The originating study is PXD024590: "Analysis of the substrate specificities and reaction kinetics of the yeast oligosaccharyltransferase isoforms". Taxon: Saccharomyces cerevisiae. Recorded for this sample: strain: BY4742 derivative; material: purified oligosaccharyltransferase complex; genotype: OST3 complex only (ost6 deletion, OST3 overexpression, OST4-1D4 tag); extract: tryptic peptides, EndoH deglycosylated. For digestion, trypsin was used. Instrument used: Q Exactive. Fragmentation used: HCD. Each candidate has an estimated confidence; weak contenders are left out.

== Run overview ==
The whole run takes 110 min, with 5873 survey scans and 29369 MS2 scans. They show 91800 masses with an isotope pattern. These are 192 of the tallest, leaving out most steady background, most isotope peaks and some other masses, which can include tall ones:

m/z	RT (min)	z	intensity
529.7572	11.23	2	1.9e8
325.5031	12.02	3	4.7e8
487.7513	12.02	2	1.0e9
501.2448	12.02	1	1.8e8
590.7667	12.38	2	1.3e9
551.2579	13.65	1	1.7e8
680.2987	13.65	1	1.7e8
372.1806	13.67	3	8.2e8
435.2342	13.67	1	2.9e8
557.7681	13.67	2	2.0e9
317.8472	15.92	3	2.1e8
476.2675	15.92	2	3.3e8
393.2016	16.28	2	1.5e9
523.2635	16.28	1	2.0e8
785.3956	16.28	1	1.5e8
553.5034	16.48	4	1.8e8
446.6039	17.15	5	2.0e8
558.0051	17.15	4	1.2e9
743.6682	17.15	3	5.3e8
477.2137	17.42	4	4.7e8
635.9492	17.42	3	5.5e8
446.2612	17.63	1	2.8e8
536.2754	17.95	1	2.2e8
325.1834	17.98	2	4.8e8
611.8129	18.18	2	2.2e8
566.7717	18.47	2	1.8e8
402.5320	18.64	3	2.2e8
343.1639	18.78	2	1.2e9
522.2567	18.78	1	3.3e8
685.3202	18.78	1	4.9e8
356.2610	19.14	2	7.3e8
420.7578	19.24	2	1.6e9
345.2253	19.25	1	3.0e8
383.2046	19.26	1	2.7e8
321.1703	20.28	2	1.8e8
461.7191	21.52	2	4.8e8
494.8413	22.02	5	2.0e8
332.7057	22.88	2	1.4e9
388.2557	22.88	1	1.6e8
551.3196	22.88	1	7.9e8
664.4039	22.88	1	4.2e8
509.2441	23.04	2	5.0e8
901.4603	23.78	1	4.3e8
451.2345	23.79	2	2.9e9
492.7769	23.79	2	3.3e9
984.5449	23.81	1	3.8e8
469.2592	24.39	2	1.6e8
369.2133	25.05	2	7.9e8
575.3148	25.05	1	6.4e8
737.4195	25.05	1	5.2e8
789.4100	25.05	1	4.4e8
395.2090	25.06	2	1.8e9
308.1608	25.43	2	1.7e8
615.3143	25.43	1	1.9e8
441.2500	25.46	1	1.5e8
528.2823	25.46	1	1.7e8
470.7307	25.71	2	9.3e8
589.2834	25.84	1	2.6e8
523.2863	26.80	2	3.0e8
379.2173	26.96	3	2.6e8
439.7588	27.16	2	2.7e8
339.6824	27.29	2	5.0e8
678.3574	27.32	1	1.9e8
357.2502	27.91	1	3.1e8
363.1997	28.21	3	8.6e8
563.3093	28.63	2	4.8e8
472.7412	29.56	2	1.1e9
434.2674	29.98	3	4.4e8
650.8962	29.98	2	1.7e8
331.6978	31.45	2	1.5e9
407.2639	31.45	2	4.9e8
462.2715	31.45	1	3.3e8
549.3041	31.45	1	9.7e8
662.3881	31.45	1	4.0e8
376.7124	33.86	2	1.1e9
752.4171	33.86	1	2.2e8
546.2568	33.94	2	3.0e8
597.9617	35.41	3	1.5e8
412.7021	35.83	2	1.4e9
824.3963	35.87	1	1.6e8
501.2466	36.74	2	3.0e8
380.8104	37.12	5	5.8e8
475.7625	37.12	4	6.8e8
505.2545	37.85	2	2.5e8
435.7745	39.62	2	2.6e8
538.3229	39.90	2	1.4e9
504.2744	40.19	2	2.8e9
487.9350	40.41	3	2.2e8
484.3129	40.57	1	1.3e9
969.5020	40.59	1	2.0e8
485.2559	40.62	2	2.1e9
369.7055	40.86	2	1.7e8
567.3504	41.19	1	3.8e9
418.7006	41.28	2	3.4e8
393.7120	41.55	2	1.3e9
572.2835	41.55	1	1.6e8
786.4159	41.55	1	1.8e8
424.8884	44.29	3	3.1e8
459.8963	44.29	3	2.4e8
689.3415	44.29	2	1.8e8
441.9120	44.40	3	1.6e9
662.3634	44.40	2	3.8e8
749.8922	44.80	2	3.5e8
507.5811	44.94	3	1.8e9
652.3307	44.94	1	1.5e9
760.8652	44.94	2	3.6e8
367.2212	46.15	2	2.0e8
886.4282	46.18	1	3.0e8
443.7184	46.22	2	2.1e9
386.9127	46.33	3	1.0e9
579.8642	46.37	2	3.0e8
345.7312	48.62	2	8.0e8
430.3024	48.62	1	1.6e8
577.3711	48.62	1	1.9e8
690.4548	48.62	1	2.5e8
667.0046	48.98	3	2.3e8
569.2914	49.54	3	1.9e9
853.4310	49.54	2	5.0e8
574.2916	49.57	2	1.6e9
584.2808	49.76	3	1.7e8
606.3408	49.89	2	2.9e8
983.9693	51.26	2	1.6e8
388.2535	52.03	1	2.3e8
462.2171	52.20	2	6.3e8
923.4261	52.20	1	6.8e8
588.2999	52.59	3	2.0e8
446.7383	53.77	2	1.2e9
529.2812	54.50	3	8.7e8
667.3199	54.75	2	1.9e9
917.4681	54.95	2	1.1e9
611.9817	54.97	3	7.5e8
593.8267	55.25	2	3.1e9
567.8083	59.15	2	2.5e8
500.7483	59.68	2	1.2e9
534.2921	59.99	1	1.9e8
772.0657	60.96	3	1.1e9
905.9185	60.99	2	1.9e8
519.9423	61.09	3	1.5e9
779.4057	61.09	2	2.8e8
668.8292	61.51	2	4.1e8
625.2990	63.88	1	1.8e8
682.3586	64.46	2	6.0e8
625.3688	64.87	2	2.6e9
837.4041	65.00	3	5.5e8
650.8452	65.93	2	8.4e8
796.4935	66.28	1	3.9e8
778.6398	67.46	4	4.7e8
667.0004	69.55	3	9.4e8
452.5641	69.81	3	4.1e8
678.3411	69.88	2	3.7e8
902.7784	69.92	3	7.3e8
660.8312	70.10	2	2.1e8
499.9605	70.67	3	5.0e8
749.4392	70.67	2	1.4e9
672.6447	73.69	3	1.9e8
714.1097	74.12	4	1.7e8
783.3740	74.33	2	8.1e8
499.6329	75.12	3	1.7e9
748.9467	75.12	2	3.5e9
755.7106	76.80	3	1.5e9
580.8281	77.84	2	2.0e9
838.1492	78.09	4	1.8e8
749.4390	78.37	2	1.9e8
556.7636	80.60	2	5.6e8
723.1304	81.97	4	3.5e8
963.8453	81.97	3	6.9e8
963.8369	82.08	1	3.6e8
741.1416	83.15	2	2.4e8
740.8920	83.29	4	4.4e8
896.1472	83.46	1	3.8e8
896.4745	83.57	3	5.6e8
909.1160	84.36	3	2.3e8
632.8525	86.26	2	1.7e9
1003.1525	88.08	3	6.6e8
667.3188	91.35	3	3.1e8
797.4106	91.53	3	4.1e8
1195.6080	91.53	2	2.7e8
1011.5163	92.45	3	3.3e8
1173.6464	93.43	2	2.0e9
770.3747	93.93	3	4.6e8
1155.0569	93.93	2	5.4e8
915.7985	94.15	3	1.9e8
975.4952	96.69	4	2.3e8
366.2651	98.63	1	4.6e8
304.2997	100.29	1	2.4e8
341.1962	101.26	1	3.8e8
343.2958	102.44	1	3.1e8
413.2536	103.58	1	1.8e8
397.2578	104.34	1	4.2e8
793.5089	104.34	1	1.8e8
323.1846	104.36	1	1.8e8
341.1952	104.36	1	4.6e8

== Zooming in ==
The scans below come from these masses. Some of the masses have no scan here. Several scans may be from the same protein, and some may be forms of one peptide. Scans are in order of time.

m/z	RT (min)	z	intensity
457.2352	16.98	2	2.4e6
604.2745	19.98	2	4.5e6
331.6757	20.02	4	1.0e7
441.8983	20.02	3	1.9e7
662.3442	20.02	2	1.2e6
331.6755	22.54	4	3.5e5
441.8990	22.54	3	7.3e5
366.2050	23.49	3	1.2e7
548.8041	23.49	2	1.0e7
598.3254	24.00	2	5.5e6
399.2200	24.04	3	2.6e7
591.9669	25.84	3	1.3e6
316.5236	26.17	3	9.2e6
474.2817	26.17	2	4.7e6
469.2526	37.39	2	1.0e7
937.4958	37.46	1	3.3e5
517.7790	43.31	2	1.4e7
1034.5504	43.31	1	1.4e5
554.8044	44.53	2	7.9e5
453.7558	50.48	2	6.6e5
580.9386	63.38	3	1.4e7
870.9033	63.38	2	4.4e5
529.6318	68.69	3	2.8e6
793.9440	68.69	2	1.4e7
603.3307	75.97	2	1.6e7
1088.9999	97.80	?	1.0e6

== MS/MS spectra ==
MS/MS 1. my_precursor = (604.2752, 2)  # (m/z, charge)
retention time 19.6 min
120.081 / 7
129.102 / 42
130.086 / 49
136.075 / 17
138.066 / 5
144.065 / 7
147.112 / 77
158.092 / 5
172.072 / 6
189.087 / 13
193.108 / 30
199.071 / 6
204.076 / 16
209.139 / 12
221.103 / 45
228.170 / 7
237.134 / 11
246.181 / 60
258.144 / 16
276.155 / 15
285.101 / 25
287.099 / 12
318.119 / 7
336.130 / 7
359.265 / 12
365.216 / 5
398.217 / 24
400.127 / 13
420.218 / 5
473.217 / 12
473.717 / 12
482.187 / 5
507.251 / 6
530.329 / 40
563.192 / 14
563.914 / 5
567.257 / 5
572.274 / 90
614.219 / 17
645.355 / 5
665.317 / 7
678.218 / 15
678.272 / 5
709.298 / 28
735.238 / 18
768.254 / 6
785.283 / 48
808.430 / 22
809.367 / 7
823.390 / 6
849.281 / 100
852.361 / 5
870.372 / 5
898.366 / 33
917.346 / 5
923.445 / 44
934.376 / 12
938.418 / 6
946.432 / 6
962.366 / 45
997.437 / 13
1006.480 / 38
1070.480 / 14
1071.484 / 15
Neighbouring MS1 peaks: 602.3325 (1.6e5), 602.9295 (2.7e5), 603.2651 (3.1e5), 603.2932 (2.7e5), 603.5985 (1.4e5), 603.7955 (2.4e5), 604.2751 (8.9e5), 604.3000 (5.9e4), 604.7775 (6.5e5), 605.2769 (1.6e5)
Best match: HM[Oxidation]DYDGNIVK (confident)
Source protein: Nucleoporin POM152 (POM152, P39685)
Labelled peaks: 129.102 -> y1-H2O, 130.086 -> y1-NH3, 136.075 -> imm. Y, 147.112 -> y1, 172.072 -> internal-GN, 221.103 -> b2-CH4SO, 228.170 -> y2-H2O, 246.181 -> y2, 285.101 -> b2, 287.099 -> internal-DGN, 336.130 -> b3-CH4SO, 359.265 -> y3, 400.127 -> b3, 530.329 -> y5, 563.192 -> b4, 572.274 -> precursor-CH4SO++, 614.219 -> b5-CH4SO, 645.355 -> y6, 678.218 -> b5, 735.238 -> b6, 785.283 -> b7-CH4SO, 849.281 -> b7, 898.366 -> b8-CH4SO, 923.445 -> y8, 934.376 -> a8, 962.366 -> b8, 997.437 -> b9-CH4SO, 1006.480 -> y9-CH4SO, 1070.480 -> y9, 1071.484 -> y9 M+1

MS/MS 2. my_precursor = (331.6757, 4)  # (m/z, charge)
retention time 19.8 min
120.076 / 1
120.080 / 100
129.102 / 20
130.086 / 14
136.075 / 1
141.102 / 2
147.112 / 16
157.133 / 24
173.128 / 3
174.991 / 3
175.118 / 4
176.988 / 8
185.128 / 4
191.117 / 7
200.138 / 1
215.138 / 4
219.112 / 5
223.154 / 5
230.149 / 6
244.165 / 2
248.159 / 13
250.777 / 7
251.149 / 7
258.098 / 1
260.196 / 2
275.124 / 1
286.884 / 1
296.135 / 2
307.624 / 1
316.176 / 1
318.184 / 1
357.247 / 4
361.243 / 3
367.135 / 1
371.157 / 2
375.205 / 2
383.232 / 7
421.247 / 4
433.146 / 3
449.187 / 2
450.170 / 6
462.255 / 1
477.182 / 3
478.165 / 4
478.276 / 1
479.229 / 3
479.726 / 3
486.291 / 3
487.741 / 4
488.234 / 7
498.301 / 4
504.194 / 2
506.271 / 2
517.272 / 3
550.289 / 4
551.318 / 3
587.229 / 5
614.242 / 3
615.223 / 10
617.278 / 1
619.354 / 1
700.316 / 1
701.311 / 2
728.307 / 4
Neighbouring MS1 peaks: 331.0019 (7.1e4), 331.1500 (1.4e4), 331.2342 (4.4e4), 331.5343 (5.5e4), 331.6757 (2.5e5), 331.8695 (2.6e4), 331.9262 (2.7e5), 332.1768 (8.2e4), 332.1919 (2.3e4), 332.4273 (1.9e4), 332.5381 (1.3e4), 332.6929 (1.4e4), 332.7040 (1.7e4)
Best match: FAIQDNHHITK (confident)
Source protein: Nucleoporin POM152 (POM152, P39685)
Labelled peaks: 120.080 -> imm. F, 129.102 -> y1-H2O, 130.086 -> y1-NH3, 147.112 -> y1, 157.133 -> internal-AI-CO, 185.128 -> internal-AI, 191.117 -> a2, 215.138 -> internal-IT, 219.112 -> b2, 223.154 -> internal-HI-CO, 230.149 -> y2-H2O, 248.159 -> y2, 251.149 -> internal-HI, 275.124 -> internal-HH, 318.184 -> y5++, 361.243 -> y3, 367.135 -> internal-DNH, 375.205 -> y6++, 487.741 -> y8-H2O++, 488.234 -> y8-NH3++, 498.301 -> y4, 504.194 -> internal-DNHH

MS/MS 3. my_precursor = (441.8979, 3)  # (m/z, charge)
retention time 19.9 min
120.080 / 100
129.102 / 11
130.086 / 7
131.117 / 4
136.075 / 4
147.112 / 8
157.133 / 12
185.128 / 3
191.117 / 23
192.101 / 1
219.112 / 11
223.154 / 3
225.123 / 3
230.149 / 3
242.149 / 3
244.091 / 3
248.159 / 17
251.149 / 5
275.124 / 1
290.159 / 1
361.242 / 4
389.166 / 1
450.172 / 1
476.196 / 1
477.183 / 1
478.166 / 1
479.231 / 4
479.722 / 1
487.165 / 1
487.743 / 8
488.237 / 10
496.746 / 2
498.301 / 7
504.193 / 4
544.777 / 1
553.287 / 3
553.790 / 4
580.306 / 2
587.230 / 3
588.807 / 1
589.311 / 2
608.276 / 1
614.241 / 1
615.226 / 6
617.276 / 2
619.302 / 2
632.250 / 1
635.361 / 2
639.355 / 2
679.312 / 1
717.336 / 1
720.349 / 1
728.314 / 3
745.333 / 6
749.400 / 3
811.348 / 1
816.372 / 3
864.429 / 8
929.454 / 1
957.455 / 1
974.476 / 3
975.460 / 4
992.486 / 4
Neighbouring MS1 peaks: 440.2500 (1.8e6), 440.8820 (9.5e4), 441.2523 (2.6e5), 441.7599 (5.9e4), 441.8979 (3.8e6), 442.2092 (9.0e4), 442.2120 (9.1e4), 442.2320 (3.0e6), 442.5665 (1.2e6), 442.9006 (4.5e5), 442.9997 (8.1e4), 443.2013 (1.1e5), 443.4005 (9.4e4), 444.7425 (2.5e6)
Same neutral mass as scan 2, at another charge and at about the same time. Shared peaks include scan 2's b2, y1, y2, y3 and y4.
Best match: FAIQDNHHITK (confident)
Source protein: Nucleoporin POM152 (POM152, P39685)
Labelled peaks: 120.080 -> imm. F, 129.102 -> y1-H2O, 130.086 -> y1-NH3, 147.112 -> y1, 157.133 -> internal-AI-CO, 185.128 -> internal-AI, 191.117 -> a2, 219.112 -> b2, 223.154 -> internal-HI-CO, 230.149 -> y2-H2O, 242.149 -> internal-IQ, 244.091 -> internal-QD, 248.159 -> y2, 251.149 -> internal-HI, 275.124 -> internal-HH, 361.242 -> y3, 389.166 -> internal-NHH, 487.743 -> y8-H2O++, 488.237 -> y8-NH3++, 496.746 -> y8++, 498.301 -> y4, 504.193 -> internal-DNHH, 544.777 -> y9-NH3++, 553.287 -> y9++, 588.807 -> y10++, 635.361 -> y5, 749.400 -> y6, 864.429 -> y7, 974.476 -> y8-H2O, 975.460 -> y8-NH3, 992.486 -> y8

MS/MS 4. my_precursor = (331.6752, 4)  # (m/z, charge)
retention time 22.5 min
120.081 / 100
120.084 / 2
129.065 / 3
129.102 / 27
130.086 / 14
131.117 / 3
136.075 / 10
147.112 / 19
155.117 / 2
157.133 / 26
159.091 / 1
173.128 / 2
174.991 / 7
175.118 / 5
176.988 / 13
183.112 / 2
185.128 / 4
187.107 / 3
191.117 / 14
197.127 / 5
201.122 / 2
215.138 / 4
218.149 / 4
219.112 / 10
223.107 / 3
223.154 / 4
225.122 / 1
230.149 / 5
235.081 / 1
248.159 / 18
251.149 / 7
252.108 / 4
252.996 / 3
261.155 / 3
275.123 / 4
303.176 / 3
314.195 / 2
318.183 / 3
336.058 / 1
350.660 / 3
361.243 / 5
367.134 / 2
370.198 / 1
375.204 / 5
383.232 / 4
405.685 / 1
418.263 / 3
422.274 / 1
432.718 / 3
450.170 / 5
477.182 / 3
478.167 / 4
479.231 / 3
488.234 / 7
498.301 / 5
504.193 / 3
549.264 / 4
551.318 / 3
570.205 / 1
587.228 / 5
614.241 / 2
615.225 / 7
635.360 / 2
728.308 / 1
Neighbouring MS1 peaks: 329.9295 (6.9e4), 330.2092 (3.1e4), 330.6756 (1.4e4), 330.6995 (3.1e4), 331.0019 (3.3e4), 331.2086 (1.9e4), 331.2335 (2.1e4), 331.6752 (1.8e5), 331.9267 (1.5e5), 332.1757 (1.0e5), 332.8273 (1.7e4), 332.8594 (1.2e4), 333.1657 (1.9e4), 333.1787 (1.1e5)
Same neutral mass as scan 3, in a different charge state, but 3 min later. Shared peaks include that scan's b2, y1, y2, y3, y4 and y5.
Best match: FAIQDNHHITK (confident)
Source protein: Nucleoporin POM152 (POM152, P39685)
Labelled peaks: 120.081 -> imm. F, 129.102 -> y1-H2O, 130.086 -> y1-NH3, 147.112 -> y1, 157.133 -> internal-AI-CO, 185.128 -> internal-AI, 191.117 -> a2, 197.127 -> internal-IT-H2O, 215.138 -> internal-IT, 219.112 -> b2, 223.154 -> internal-HI-CO, 230.149 -> y2-H2O, 248.159 -> y2, 251.149 -> internal-HI, 252.108 -> internal-NH, 275.123 -> internal-HH, 318.183 -> y5++, 361.243 -> y3, 367.134 -> internal-DNH, 375.204 -> y6++, 432.718 -> y7++, 488.234 -> y8-NH3++, 498.301 -> y4, 504.193 -> internal-DNHH, 635.360 -> y5

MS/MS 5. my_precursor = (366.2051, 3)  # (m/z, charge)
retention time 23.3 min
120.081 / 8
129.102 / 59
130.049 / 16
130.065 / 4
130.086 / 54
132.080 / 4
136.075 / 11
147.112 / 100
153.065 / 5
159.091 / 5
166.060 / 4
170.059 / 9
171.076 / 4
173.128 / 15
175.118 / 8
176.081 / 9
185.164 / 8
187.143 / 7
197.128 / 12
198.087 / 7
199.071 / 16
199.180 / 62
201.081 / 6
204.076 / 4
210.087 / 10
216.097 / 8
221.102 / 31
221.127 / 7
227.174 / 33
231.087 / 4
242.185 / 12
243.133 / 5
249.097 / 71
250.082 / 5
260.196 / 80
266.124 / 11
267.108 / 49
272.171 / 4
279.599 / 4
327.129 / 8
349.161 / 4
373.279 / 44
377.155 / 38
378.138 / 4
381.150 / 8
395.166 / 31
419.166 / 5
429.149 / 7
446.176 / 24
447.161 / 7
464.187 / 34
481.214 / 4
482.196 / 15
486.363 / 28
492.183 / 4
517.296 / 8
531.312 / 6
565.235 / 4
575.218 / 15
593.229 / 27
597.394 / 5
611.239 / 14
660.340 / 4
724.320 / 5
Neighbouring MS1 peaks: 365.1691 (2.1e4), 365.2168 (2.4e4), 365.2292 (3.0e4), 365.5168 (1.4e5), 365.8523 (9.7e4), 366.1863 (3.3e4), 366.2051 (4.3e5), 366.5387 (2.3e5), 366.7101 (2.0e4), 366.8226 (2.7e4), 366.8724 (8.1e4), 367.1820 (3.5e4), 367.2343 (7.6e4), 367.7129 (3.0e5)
Best match: EHQSELIIK (confident)
Source protein: Nucleoporin POM152 (POM152, P39685)
Labelled peaks: 129.102 -> y1-H2O, 130.086 -> y1-NH3, 147.112 -> y1, 187.143 -> y3++, 198.087 -> b3++, 199.180 -> internal-LI-CO, 216.097 -> internal-QS, 227.174 -> internal-LI, 242.185 -> y2-H2O, 243.133 -> internal-EL, 249.097 -> b2-H2O, 260.196 -> y2, 266.124 -> internal-HQ, 267.108 -> b2, 373.279 -> y3, 377.155 -> b3-H2O, 378.138 -> b3-NH3, 395.166 -> b3, 464.187 -> b4-H2O, 482.196 -> b4, 486.363 -> y4, 593.229 -> b5-H2O, 597.394 -> y5-H2O, 611.239 -> b5, 724.320 -> b6

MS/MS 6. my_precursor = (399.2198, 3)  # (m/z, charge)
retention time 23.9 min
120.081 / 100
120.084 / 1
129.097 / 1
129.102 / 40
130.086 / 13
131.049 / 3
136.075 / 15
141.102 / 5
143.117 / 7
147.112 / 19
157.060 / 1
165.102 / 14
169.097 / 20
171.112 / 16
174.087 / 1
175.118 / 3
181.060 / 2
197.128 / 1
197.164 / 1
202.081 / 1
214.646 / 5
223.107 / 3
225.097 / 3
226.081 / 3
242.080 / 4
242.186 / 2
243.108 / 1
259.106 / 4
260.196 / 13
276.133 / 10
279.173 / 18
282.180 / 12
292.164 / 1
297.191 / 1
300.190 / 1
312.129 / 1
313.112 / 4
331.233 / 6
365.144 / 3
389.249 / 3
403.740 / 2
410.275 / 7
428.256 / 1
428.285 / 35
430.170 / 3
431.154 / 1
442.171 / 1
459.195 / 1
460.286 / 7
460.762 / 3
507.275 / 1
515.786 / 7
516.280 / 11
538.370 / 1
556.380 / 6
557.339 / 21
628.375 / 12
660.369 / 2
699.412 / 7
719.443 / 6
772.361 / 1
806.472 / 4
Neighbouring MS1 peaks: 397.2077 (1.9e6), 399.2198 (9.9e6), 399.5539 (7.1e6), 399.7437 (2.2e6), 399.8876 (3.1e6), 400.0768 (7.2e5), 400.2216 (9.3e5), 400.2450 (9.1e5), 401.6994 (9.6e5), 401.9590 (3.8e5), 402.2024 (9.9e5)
Best match: FQNSYKPALK (confident)
Source protein: Nucleoporin POM152 (POM152, P39685)
Labelled peaks: 120.081 -> imm. F, 129.102 -> y1-H2O, 130.086 -> y1-NH3, 136.075 -> imm. Y, 141.102 -> internal-PA-CO, 147.112 -> y1, 169.097 -> internal-PA, 174.087 -> internal-NS-CO, 202.081 -> internal-NS, 214.646 -> y4++, 242.186 -> y2-H2O, 243.108 -> internal-QN, 259.106 -> b2-NH3, 260.196 -> y2, 276.133 -> b2, 282.180 -> internal-PAL, 292.164 -> internal-YK, 297.191 -> internal-KPA, 331.233 -> y3, 365.144 -> internal-NSY, 403.740 -> y7++, 410.275 -> y4-H2O, 428.285 -> y4, 459.195 -> b4-H2O, 460.762 -> y8++, 515.786 -> y9-H2O++, 516.280 -> y9-NH3++, 556.380 -> y5, 719.443 -> y6, 806.472 -> y7

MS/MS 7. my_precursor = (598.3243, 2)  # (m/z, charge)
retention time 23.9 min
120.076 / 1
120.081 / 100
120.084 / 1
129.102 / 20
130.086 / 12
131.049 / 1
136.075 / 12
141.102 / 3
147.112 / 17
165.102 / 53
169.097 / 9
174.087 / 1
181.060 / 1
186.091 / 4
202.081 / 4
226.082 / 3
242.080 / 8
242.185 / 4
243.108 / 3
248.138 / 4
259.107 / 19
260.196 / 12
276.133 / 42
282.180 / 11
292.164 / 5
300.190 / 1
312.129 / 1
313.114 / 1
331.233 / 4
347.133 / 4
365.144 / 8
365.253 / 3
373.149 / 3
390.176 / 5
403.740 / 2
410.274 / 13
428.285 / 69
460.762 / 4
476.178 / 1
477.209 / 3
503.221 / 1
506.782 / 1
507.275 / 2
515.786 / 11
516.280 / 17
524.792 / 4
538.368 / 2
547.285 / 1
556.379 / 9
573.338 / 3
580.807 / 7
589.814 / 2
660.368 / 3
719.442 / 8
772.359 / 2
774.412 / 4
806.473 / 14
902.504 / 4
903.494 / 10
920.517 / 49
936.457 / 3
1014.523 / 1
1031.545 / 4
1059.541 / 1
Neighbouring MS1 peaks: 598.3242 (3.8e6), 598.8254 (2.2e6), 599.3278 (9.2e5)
The same neutral mass as scan 6, at another charge and at about the same time. Shared peaks include that scan's y2, y3, y4, y5, y6, y7, y7++ and y8++.
Best match: FQNSYKPALK (fairly confident)
Source protein: Nucleoporin POM152 (POM152, P39685)
Labelled peaks: 120.081 -> imm. F, 129.102 -> y1-H2O, 130.086 -> y1-NH3, 136.075 -> imm. Y, 141.102 -> internal-PA-CO, 147.112 -> y1, 169.097 -> internal-PA, 174.087 -> internal-NS-CO, 202.081 -> internal-NS, 242.185 -> y2-H2O, 243.108 -> internal-QN, 248.138 -> a2, 259.107 -> b2-NH3, 260.196 -> y2, 276.133 -> b2, 282.180 -> internal-PAL, 292.164 -> internal-YK, 331.233 -> y3, 347.133 -> internal-NSY-H2O, 365.144 -> internal-NSY, 373.149 -> b3-NH3, 390.176 -> b3, 403.740 -> y7++, 410.274 -> y4-H2O, 428.285 -> y4, 460.762 -> y8++, 477.209 -> b4, 515.786 -> y9-H2O++, 516.280 -> y9-NH3++, 524.792 -> y9++, 556.379 -> y5, 589.814 -> precursor-NH3++, 719.442 -> y6, 806.473 -> y7, 902.504 -> y8-H2O, 903.494 -> y8-NH3, 920.517 -> y8, 936.457 -> b8

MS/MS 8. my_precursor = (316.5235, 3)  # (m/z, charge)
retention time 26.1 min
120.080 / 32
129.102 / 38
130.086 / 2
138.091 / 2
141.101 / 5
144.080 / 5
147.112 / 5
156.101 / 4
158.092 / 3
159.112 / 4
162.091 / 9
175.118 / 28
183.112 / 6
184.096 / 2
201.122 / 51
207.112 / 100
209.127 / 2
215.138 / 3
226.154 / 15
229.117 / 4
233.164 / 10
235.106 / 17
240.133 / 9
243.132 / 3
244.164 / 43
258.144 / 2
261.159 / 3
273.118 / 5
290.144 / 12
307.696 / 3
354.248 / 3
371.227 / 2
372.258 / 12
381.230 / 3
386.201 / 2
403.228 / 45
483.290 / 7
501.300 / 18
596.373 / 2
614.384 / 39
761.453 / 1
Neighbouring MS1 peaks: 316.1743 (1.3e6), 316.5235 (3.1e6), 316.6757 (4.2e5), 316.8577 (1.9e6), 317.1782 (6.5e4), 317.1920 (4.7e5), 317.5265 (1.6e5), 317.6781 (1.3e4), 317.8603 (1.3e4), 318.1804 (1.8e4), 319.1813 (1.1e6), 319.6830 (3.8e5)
Best match: VSFLEKPK (confident)
Source protein: Nucleoporin POM152 (POM152, P39685)
Labelled peaks: 120.080 -> imm. F, 129.102 -> y1-H2O, 130.086 -> y1-NH3, 147.112 -> y1, 159.112 -> a2, 226.154 -> y2-H2O, 244.164 -> y2, 307.696 -> y5++, 354.248 -> y3-H2O, 371.227 -> internal-LEK, 372.258 -> y3, 381.230 -> y6++, 483.290 -> y4-H2O, 501.300 -> y4, 596.373 -> y5-H2O, 614.384 -> y5, 761.453 -> y6

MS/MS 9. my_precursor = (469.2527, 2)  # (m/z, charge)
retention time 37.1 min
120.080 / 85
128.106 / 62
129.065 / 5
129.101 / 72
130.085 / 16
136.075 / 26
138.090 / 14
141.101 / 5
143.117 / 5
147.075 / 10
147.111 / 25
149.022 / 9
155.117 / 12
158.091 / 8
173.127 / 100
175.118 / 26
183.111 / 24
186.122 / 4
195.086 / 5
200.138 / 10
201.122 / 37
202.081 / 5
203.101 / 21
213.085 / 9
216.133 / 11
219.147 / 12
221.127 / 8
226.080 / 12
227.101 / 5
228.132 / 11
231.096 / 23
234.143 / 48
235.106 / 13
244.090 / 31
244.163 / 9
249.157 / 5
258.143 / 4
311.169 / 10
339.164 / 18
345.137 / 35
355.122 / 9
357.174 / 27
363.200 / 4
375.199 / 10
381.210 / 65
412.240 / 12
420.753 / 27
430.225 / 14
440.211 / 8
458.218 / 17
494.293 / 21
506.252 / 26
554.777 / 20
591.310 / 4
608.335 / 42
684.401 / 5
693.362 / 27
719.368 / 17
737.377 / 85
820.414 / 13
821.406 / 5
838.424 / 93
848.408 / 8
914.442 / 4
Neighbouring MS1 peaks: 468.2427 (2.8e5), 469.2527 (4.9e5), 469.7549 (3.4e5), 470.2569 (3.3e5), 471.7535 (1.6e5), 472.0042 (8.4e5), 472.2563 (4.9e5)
Best match: VTENLFSK (confident)
Source protein: Nucleoporin POM152 (POM152, P39685)
Labelled peaks: 120.080 -> imm. F, 129.101 -> y1-H2O, 130.085 -> y1-NH3, 147.111 -> y1, 173.127 -> a2, 183.111 -> b2-H2O, 200.138 -> internal-NL-CO, 201.122 -> b2, 203.101 -> internal-TE-CO, 213.085 -> internal-TE-H2O, 216.133 -> y2-H2O, 226.080 -> internal-EN-H2O, 228.132 -> internal-NL, 231.096 -> internal-TE, 234.143 -> y2, 235.106 -> internal-FS, 244.090 -> internal-EN, 339.164 -> internal-ENL-H2O, 345.137 -> internal-TEN, 357.174 -> internal-ENL, 363.200 -> y3-H2O, 375.199 -> internal-NLF, 381.210 -> y3, 458.218 -> internal-TENL, 494.293 -> y4, 591.310 -> y5-NH3, 608.335 -> y5, 719.368 -> y6-H2O, 737.377 -> y6, 820.414 -> y7-H2O, 838.424 -> y7

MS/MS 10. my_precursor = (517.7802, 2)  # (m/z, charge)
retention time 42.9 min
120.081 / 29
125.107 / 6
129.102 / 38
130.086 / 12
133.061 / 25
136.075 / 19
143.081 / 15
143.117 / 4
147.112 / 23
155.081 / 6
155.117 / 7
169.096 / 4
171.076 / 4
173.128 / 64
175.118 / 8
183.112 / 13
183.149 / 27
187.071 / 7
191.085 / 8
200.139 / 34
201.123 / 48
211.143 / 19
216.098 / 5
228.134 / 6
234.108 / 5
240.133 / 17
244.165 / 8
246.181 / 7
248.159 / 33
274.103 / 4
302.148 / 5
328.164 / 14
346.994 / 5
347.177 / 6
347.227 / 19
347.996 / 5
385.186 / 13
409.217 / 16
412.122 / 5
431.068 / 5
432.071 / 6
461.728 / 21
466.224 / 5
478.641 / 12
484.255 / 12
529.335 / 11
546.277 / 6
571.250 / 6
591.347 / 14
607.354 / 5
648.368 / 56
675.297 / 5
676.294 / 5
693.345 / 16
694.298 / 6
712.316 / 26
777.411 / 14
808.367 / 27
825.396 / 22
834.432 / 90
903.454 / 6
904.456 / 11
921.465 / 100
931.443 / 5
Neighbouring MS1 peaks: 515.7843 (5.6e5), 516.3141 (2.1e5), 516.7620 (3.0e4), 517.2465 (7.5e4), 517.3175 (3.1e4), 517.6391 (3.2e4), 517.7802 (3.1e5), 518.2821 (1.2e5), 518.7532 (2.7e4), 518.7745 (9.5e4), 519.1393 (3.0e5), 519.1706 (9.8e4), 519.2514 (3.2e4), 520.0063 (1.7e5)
Best match: LSGEGPFTVK (confident)
Source protein: Nucleoporin POM152 (POM152, P39685)
Labelled peaks: 120.081 -> imm. F, 129.102 -> y1-H2O, 130.086 -> y1-NH3, 147.112 -> y1, 155.081 -> internal-GP, 173.128 -> a2, 183.112 -> b2-H2O, 187.071 -> internal-GE, 201.123 -> b2, 240.133 -> b3-H2O, 246.181 -> y2, 274.103 -> internal-SGE, 302.148 -> internal-GPF, 347.227 -> y3, 591.347 -> y5, 648.368 -> y6, 777.411 -> y7, 834.432 -> y8, 903.454 -> y9-H2O, 921.465 -> y9

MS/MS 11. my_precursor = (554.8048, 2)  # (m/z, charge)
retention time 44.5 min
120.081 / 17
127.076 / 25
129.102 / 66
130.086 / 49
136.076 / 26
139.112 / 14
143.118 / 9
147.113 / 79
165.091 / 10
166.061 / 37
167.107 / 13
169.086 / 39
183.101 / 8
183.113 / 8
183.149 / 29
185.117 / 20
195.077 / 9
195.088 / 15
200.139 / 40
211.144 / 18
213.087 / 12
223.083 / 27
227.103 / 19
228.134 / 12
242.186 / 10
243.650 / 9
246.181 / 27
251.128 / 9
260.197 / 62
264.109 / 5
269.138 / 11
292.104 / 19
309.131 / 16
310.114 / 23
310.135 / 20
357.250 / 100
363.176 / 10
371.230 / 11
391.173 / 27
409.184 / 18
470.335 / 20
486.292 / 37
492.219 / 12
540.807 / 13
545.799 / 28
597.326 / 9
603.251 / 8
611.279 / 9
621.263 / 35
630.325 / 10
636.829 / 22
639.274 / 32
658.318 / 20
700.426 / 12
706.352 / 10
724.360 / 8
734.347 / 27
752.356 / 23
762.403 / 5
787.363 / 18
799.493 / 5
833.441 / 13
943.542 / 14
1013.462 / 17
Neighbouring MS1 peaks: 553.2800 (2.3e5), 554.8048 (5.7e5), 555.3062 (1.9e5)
Best match: [Formyl]-HGSVTEIPLK (fairly confident)
Source protein: Nucleoporin POM152 (POM152, P39685)
Labelled peaks: 129.102 -> y1-H2O, 130.086 -> y1-NH3, 147.113 -> y1, 166.061 -> b1, 183.149 -> internal-IP-CO, 195.088 -> a2, 211.144 -> internal-IP, 223.083 -> b2, 242.186 -> y2-H2O, 260.197 -> y2, 292.104 -> b3-H2O, 310.114 -> b3, 357.250 -> y3, 391.173 -> b4-H2O, 409.184 -> b4, 470.335 -> y4, 492.219 -> b5-H2O, 545.799 -> precursor-H2O++, 611.279 -> a6, 621.263 -> b6-H2O, 639.274 -> b6, 700.426 -> y6, 724.360 -> a7, 734.347 -> b7-H2O, 752.356 -> b7, 799.493 -> y7, 943.542 -> y9

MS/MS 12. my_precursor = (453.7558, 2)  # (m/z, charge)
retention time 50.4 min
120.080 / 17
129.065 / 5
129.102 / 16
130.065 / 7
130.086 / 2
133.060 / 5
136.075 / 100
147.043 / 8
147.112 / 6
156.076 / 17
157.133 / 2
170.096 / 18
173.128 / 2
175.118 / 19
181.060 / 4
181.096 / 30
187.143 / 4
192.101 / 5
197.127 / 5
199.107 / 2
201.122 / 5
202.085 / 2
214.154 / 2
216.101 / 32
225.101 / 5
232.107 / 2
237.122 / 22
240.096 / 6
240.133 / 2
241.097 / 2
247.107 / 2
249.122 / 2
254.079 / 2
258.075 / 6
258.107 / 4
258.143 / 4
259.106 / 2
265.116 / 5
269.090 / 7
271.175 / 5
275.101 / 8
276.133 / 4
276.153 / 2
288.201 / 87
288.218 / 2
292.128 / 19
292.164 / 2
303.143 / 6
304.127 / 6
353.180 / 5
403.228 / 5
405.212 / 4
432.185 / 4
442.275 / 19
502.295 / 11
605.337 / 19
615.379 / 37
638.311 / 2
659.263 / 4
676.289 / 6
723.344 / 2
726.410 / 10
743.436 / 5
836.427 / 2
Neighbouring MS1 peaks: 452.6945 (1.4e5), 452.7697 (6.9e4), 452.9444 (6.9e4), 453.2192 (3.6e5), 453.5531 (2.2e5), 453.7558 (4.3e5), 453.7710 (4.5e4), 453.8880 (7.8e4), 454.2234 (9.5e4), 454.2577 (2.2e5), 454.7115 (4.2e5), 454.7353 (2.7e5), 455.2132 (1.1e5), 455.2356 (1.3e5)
Best match: YQLVDIR (confident)
Source protein: Nucleoporin POM152 (POM152, P39685)
Labelled peaks: 136.075 -> imm. Y, 175.118 -> y1, 271.175 -> y2-NH3, 275.101 -> b2-NH3, 288.201 -> y2, 292.128 -> b2, 403.228 -> y3, 405.212 -> b3, 502.295 -> y4, 615.379 -> y5, 726.410 -> y6-NH3, 743.436 -> y6

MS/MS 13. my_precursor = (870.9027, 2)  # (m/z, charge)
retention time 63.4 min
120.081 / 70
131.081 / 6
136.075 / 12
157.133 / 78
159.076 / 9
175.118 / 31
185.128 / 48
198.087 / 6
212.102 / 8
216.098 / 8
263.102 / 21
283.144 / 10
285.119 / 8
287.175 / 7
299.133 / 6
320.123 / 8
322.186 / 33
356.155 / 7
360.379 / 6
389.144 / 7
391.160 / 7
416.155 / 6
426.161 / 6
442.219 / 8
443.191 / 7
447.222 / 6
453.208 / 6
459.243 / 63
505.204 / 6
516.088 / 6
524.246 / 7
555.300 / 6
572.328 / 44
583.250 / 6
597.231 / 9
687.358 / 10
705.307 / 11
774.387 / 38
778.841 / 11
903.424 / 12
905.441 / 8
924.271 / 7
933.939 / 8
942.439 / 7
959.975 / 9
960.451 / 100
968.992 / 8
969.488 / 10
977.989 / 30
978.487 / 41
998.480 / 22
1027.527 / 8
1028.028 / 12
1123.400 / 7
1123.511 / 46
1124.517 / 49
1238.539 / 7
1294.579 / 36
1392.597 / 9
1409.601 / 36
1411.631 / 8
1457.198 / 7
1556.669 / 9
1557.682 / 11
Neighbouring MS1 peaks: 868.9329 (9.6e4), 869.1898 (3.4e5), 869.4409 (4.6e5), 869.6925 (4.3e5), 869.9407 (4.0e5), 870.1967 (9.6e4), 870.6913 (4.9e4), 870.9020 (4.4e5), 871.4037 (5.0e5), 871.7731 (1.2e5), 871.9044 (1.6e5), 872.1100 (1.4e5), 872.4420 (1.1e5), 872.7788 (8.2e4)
Best match: AIFDGNYGESDIHFR (confident)
Source protein: Nucleoporin POM152 (POM152, P39685)
Labelled peaks: 120.081 -> imm. F, 136.075 -> imm. Y, 157.133 -> a2, 175.118 -> y1, 185.128 -> b2, 263.102 -> internal-FD, 320.123 -> internal-FDG, 322.186 -> y2, 442.219 -> y3-NH3, 447.222 -> b4, 453.208 -> internal-SDIH, 459.243 -> y3, 555.300 -> y4-NH3, 572.328 -> y4, 687.358 -> y5, 705.307 -> y12++, 774.387 -> y6, 778.841 -> y13++, 903.424 -> y7, 942.439 -> y8-H2O, 960.451 -> y8, 1123.511 -> y9, 1124.517 -> y9 M+1, 1294.579 -> y11, 1409.601 -> y12, 1556.669 -> y13, 1557.682 -> y13 M+1

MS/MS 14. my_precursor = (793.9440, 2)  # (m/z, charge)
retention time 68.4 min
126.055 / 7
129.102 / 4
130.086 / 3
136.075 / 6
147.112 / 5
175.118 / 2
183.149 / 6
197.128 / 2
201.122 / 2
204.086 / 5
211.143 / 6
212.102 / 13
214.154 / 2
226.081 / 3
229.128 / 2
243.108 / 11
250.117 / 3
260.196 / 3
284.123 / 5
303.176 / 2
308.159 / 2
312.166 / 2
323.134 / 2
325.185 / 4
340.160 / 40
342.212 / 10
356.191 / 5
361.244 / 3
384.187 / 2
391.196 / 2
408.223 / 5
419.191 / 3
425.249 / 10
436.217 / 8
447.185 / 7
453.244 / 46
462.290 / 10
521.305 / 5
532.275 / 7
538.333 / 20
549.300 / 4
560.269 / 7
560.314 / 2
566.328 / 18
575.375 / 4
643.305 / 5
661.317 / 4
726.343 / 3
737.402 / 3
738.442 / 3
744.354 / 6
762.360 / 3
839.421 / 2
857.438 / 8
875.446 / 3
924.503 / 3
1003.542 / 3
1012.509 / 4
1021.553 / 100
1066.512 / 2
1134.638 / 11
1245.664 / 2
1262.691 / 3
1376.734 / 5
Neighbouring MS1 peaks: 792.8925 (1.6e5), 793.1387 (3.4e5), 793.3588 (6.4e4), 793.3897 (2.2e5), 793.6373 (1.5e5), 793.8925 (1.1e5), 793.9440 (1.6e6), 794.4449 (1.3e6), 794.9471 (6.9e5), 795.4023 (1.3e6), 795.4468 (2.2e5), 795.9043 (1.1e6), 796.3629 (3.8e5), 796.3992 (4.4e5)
Best match: LPNQIPGEYITTIK (confident)
Source protein: Nucleoporin POM152 (POM152, P39685)
Labelled peaks: 129.102 -> y1-H2O, 130.086 -> y1-NH3, 136.075 -> imm. Y, 147.112 -> y1, 183.149 -> a2, 211.143 -> b2, 212.102 -> internal-PN, 243.108 -> internal-NQ, 260.196 -> y2, 284.123 -> internal-PGE, 308.159 -> b3-NH3, 325.185 -> b3, 340.160 -> internal-PNQ, 356.191 -> internal-NQI, 361.244 -> y3, 425.249 -> a4, 436.217 -> b4-NH3, 447.185 -> internal-PGEY, 453.244 -> b4, 462.290 -> y4, 538.333 -> a5, 549.300 -> b5-NH3, 560.269 -> internal-PGEYI, 566.328 -> b5, 575.375 -> y5, 661.317 -> internal-PGEYIT, 737.402 -> y13++, 738.442 -> y6, 924.503 -> y8, 1003.542 -> y9-H2O, 1012.509 -> b9, 1021.553 -> y9, 1134.638 -> y10, 1245.664 -> y11-NH3, 1262.691 -> y11, 1376.734 -> y12

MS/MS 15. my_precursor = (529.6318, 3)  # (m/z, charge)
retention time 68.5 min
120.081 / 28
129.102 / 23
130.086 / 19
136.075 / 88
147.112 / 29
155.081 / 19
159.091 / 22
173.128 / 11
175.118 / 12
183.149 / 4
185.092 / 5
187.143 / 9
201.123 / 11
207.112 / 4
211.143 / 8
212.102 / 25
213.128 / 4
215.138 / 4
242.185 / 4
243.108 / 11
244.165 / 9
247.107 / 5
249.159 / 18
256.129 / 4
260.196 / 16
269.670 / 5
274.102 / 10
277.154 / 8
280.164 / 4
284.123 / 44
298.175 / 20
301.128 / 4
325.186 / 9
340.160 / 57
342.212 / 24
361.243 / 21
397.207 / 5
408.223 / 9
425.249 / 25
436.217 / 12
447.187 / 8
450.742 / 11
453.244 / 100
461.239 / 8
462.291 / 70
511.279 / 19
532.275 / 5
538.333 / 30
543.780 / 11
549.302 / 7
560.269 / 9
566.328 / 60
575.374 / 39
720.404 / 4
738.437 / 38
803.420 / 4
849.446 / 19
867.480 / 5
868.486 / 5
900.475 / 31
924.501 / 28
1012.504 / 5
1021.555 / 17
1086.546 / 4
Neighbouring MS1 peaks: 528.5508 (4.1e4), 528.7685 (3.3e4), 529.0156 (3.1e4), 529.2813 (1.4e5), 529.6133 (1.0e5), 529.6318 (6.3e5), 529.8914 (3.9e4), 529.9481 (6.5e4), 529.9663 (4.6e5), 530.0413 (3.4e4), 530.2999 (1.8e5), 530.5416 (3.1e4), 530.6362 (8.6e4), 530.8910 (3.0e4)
Same neutral mass as scan 14, in a different charge state and at about the same time. The peaks in common include that scan's y1, y2, y3, y4, y5, y6, y8 and y9.
Best match: LPNQIPGEYITTIK (confident)
Source protein: Nucleoporin POM152 (POM152, P39685)
Labelled peaks: 129.102 -> y1-H2O, 130.086 -> y1-NH3, 136.075 -> imm. Y, 147.112 -> y1, 155.081 -> internal-PG, 183.149 -> a2, 187.143 -> internal-IT-CO, 211.143 -> b2, 212.102 -> internal-PN, 215.138 -> internal-IT, 242.185 -> y2-H2O, 243.108 -> internal-NQ, 249.159 -> internal-YI-CO, 260.196 -> y2, 277.154 -> internal-YI, 284.123 -> internal-PGE, 325.186 -> b3, 340.160 -> internal-PNQ, 361.243 -> y3, 397.207 -> internal-IPGE, 425.249 -> a4, 436.217 -> b4-NH3, 447.187 -> internal-PGEY, 453.244 -> b4, 462.291 -> y4, 511.279 -> y9++, 538.333 -> a5, 549.302 -> b5-NH3, 560.269 -> internal-PGEYI, 566.328 -> b5, 575.374 -> y5, 720.404 -> b7, 738.437 -> y6, 849.446 -> b8, 867.480 -> y7, 868.486 -> y7 M+1, 924.501 -> y8, 1012.504 -> b9, 1021.555 -> y9

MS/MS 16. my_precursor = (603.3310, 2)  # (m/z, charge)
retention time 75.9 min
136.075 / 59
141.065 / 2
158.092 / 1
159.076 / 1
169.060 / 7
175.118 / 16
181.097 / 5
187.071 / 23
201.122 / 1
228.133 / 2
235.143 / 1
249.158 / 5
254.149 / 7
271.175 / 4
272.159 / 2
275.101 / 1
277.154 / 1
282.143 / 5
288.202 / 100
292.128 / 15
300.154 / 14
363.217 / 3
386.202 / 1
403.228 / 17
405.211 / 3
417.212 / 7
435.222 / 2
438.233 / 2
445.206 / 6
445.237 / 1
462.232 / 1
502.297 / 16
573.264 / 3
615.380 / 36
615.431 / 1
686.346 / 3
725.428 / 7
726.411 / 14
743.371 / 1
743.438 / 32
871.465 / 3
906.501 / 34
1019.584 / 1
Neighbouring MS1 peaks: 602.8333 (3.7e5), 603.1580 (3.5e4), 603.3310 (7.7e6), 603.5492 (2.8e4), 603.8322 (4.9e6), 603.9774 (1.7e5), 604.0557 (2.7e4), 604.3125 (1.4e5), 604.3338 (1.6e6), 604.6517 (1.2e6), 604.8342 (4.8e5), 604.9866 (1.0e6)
Compared with scan 12, the neutral mass is about 299.15 Da heavier. The peaks in common include scan 12's y1, y2, y3, y4, y5 and y6.
Best match: EGLYQLVDIR (confident)
Source protein: Nucleoporin POM152 (POM152, P39685)
Labelled peaks: 136.075 -> imm. Y, 158.092 -> y1-NH3, 159.076 -> a2, 169.060 -> b2-H2O, 175.118 -> y1, 187.071 -> b2, 249.158 -> internal-LY-CO, 271.175 -> y2-NH3, 272.159 -> a3, 277.154 -> internal-LY, 282.143 -> b3-H2O, 288.202 -> y2, 292.128 -> internal-YQ, 300.154 -> b3, 363.217 -> y6-H2O++, 386.202 -> y3-NH3, 403.228 -> y3, 405.211 -> internal-LYQ, 445.206 -> b4-H2O, 445.237 -> y7-NH3++, 462.232 -> internal-GLYQ, 502.297 -> y4, 573.264 -> b5-H2O, 615.380 -> y5, 686.346 -> b6-H2O, 725.428 -> y6-H2O, 726.411 -> y6-NH3, 743.438 -> y6, 906.501 -> y7, 1019.584 -> y8

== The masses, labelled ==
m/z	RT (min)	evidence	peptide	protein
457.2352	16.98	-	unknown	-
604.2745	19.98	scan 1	HM[Oxidation]DYDGNIVK	POM152
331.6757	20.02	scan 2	FAIQDNHHITK	POM152
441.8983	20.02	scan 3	FAIQDNHHITK	POM152
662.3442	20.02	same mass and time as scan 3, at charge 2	FAIQDNHHITK	POM152
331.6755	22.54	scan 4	FAIQDNHHITK	POM152
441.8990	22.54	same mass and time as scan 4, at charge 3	FAIQDNHHITK	POM152
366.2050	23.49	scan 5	EHQSELIIK	POM152
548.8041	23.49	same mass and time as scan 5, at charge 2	EHQSELIIK	POM152
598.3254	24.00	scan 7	FQNSYKPALK	POM152
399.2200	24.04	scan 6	FQNSYKPALK	POM152
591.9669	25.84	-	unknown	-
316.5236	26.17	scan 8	VSFLEKPK	POM152
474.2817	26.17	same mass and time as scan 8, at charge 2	VSFLEKPK	POM152
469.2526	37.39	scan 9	VTENLFSK	POM152
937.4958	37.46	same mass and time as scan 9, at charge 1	VTENLFSK	POM152
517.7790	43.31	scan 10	LSGEGPFTVK	POM152
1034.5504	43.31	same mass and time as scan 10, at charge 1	LSGEGPFTVK	POM152
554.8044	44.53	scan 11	[Formyl]-HGSVTEIPLK	POM152
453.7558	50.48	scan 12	YQLVDIR	POM152
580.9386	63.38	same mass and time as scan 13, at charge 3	AIFDGNYGESDIHFR	POM152
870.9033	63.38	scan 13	AIFDGNYGESDIHFR	POM152
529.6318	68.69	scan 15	LPNQIPGEYITTIK	POM152
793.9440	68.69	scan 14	LPNQIPGEYITTIK	POM152
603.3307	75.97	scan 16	EGLYQLVDIR	POM152
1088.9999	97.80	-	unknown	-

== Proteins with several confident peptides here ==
- Scans 1, 2, 3, 4, 5, 6, 7, 8, 9, 10, 11, 12, 13, 14, 15 and 16: 12 peptides of Nucleoporin POM152 (POM152, P39685). These scans cover residues 839-858, 861-870, 876-885, 889-898, 915-941 and 991-1028 of its 1337 residues.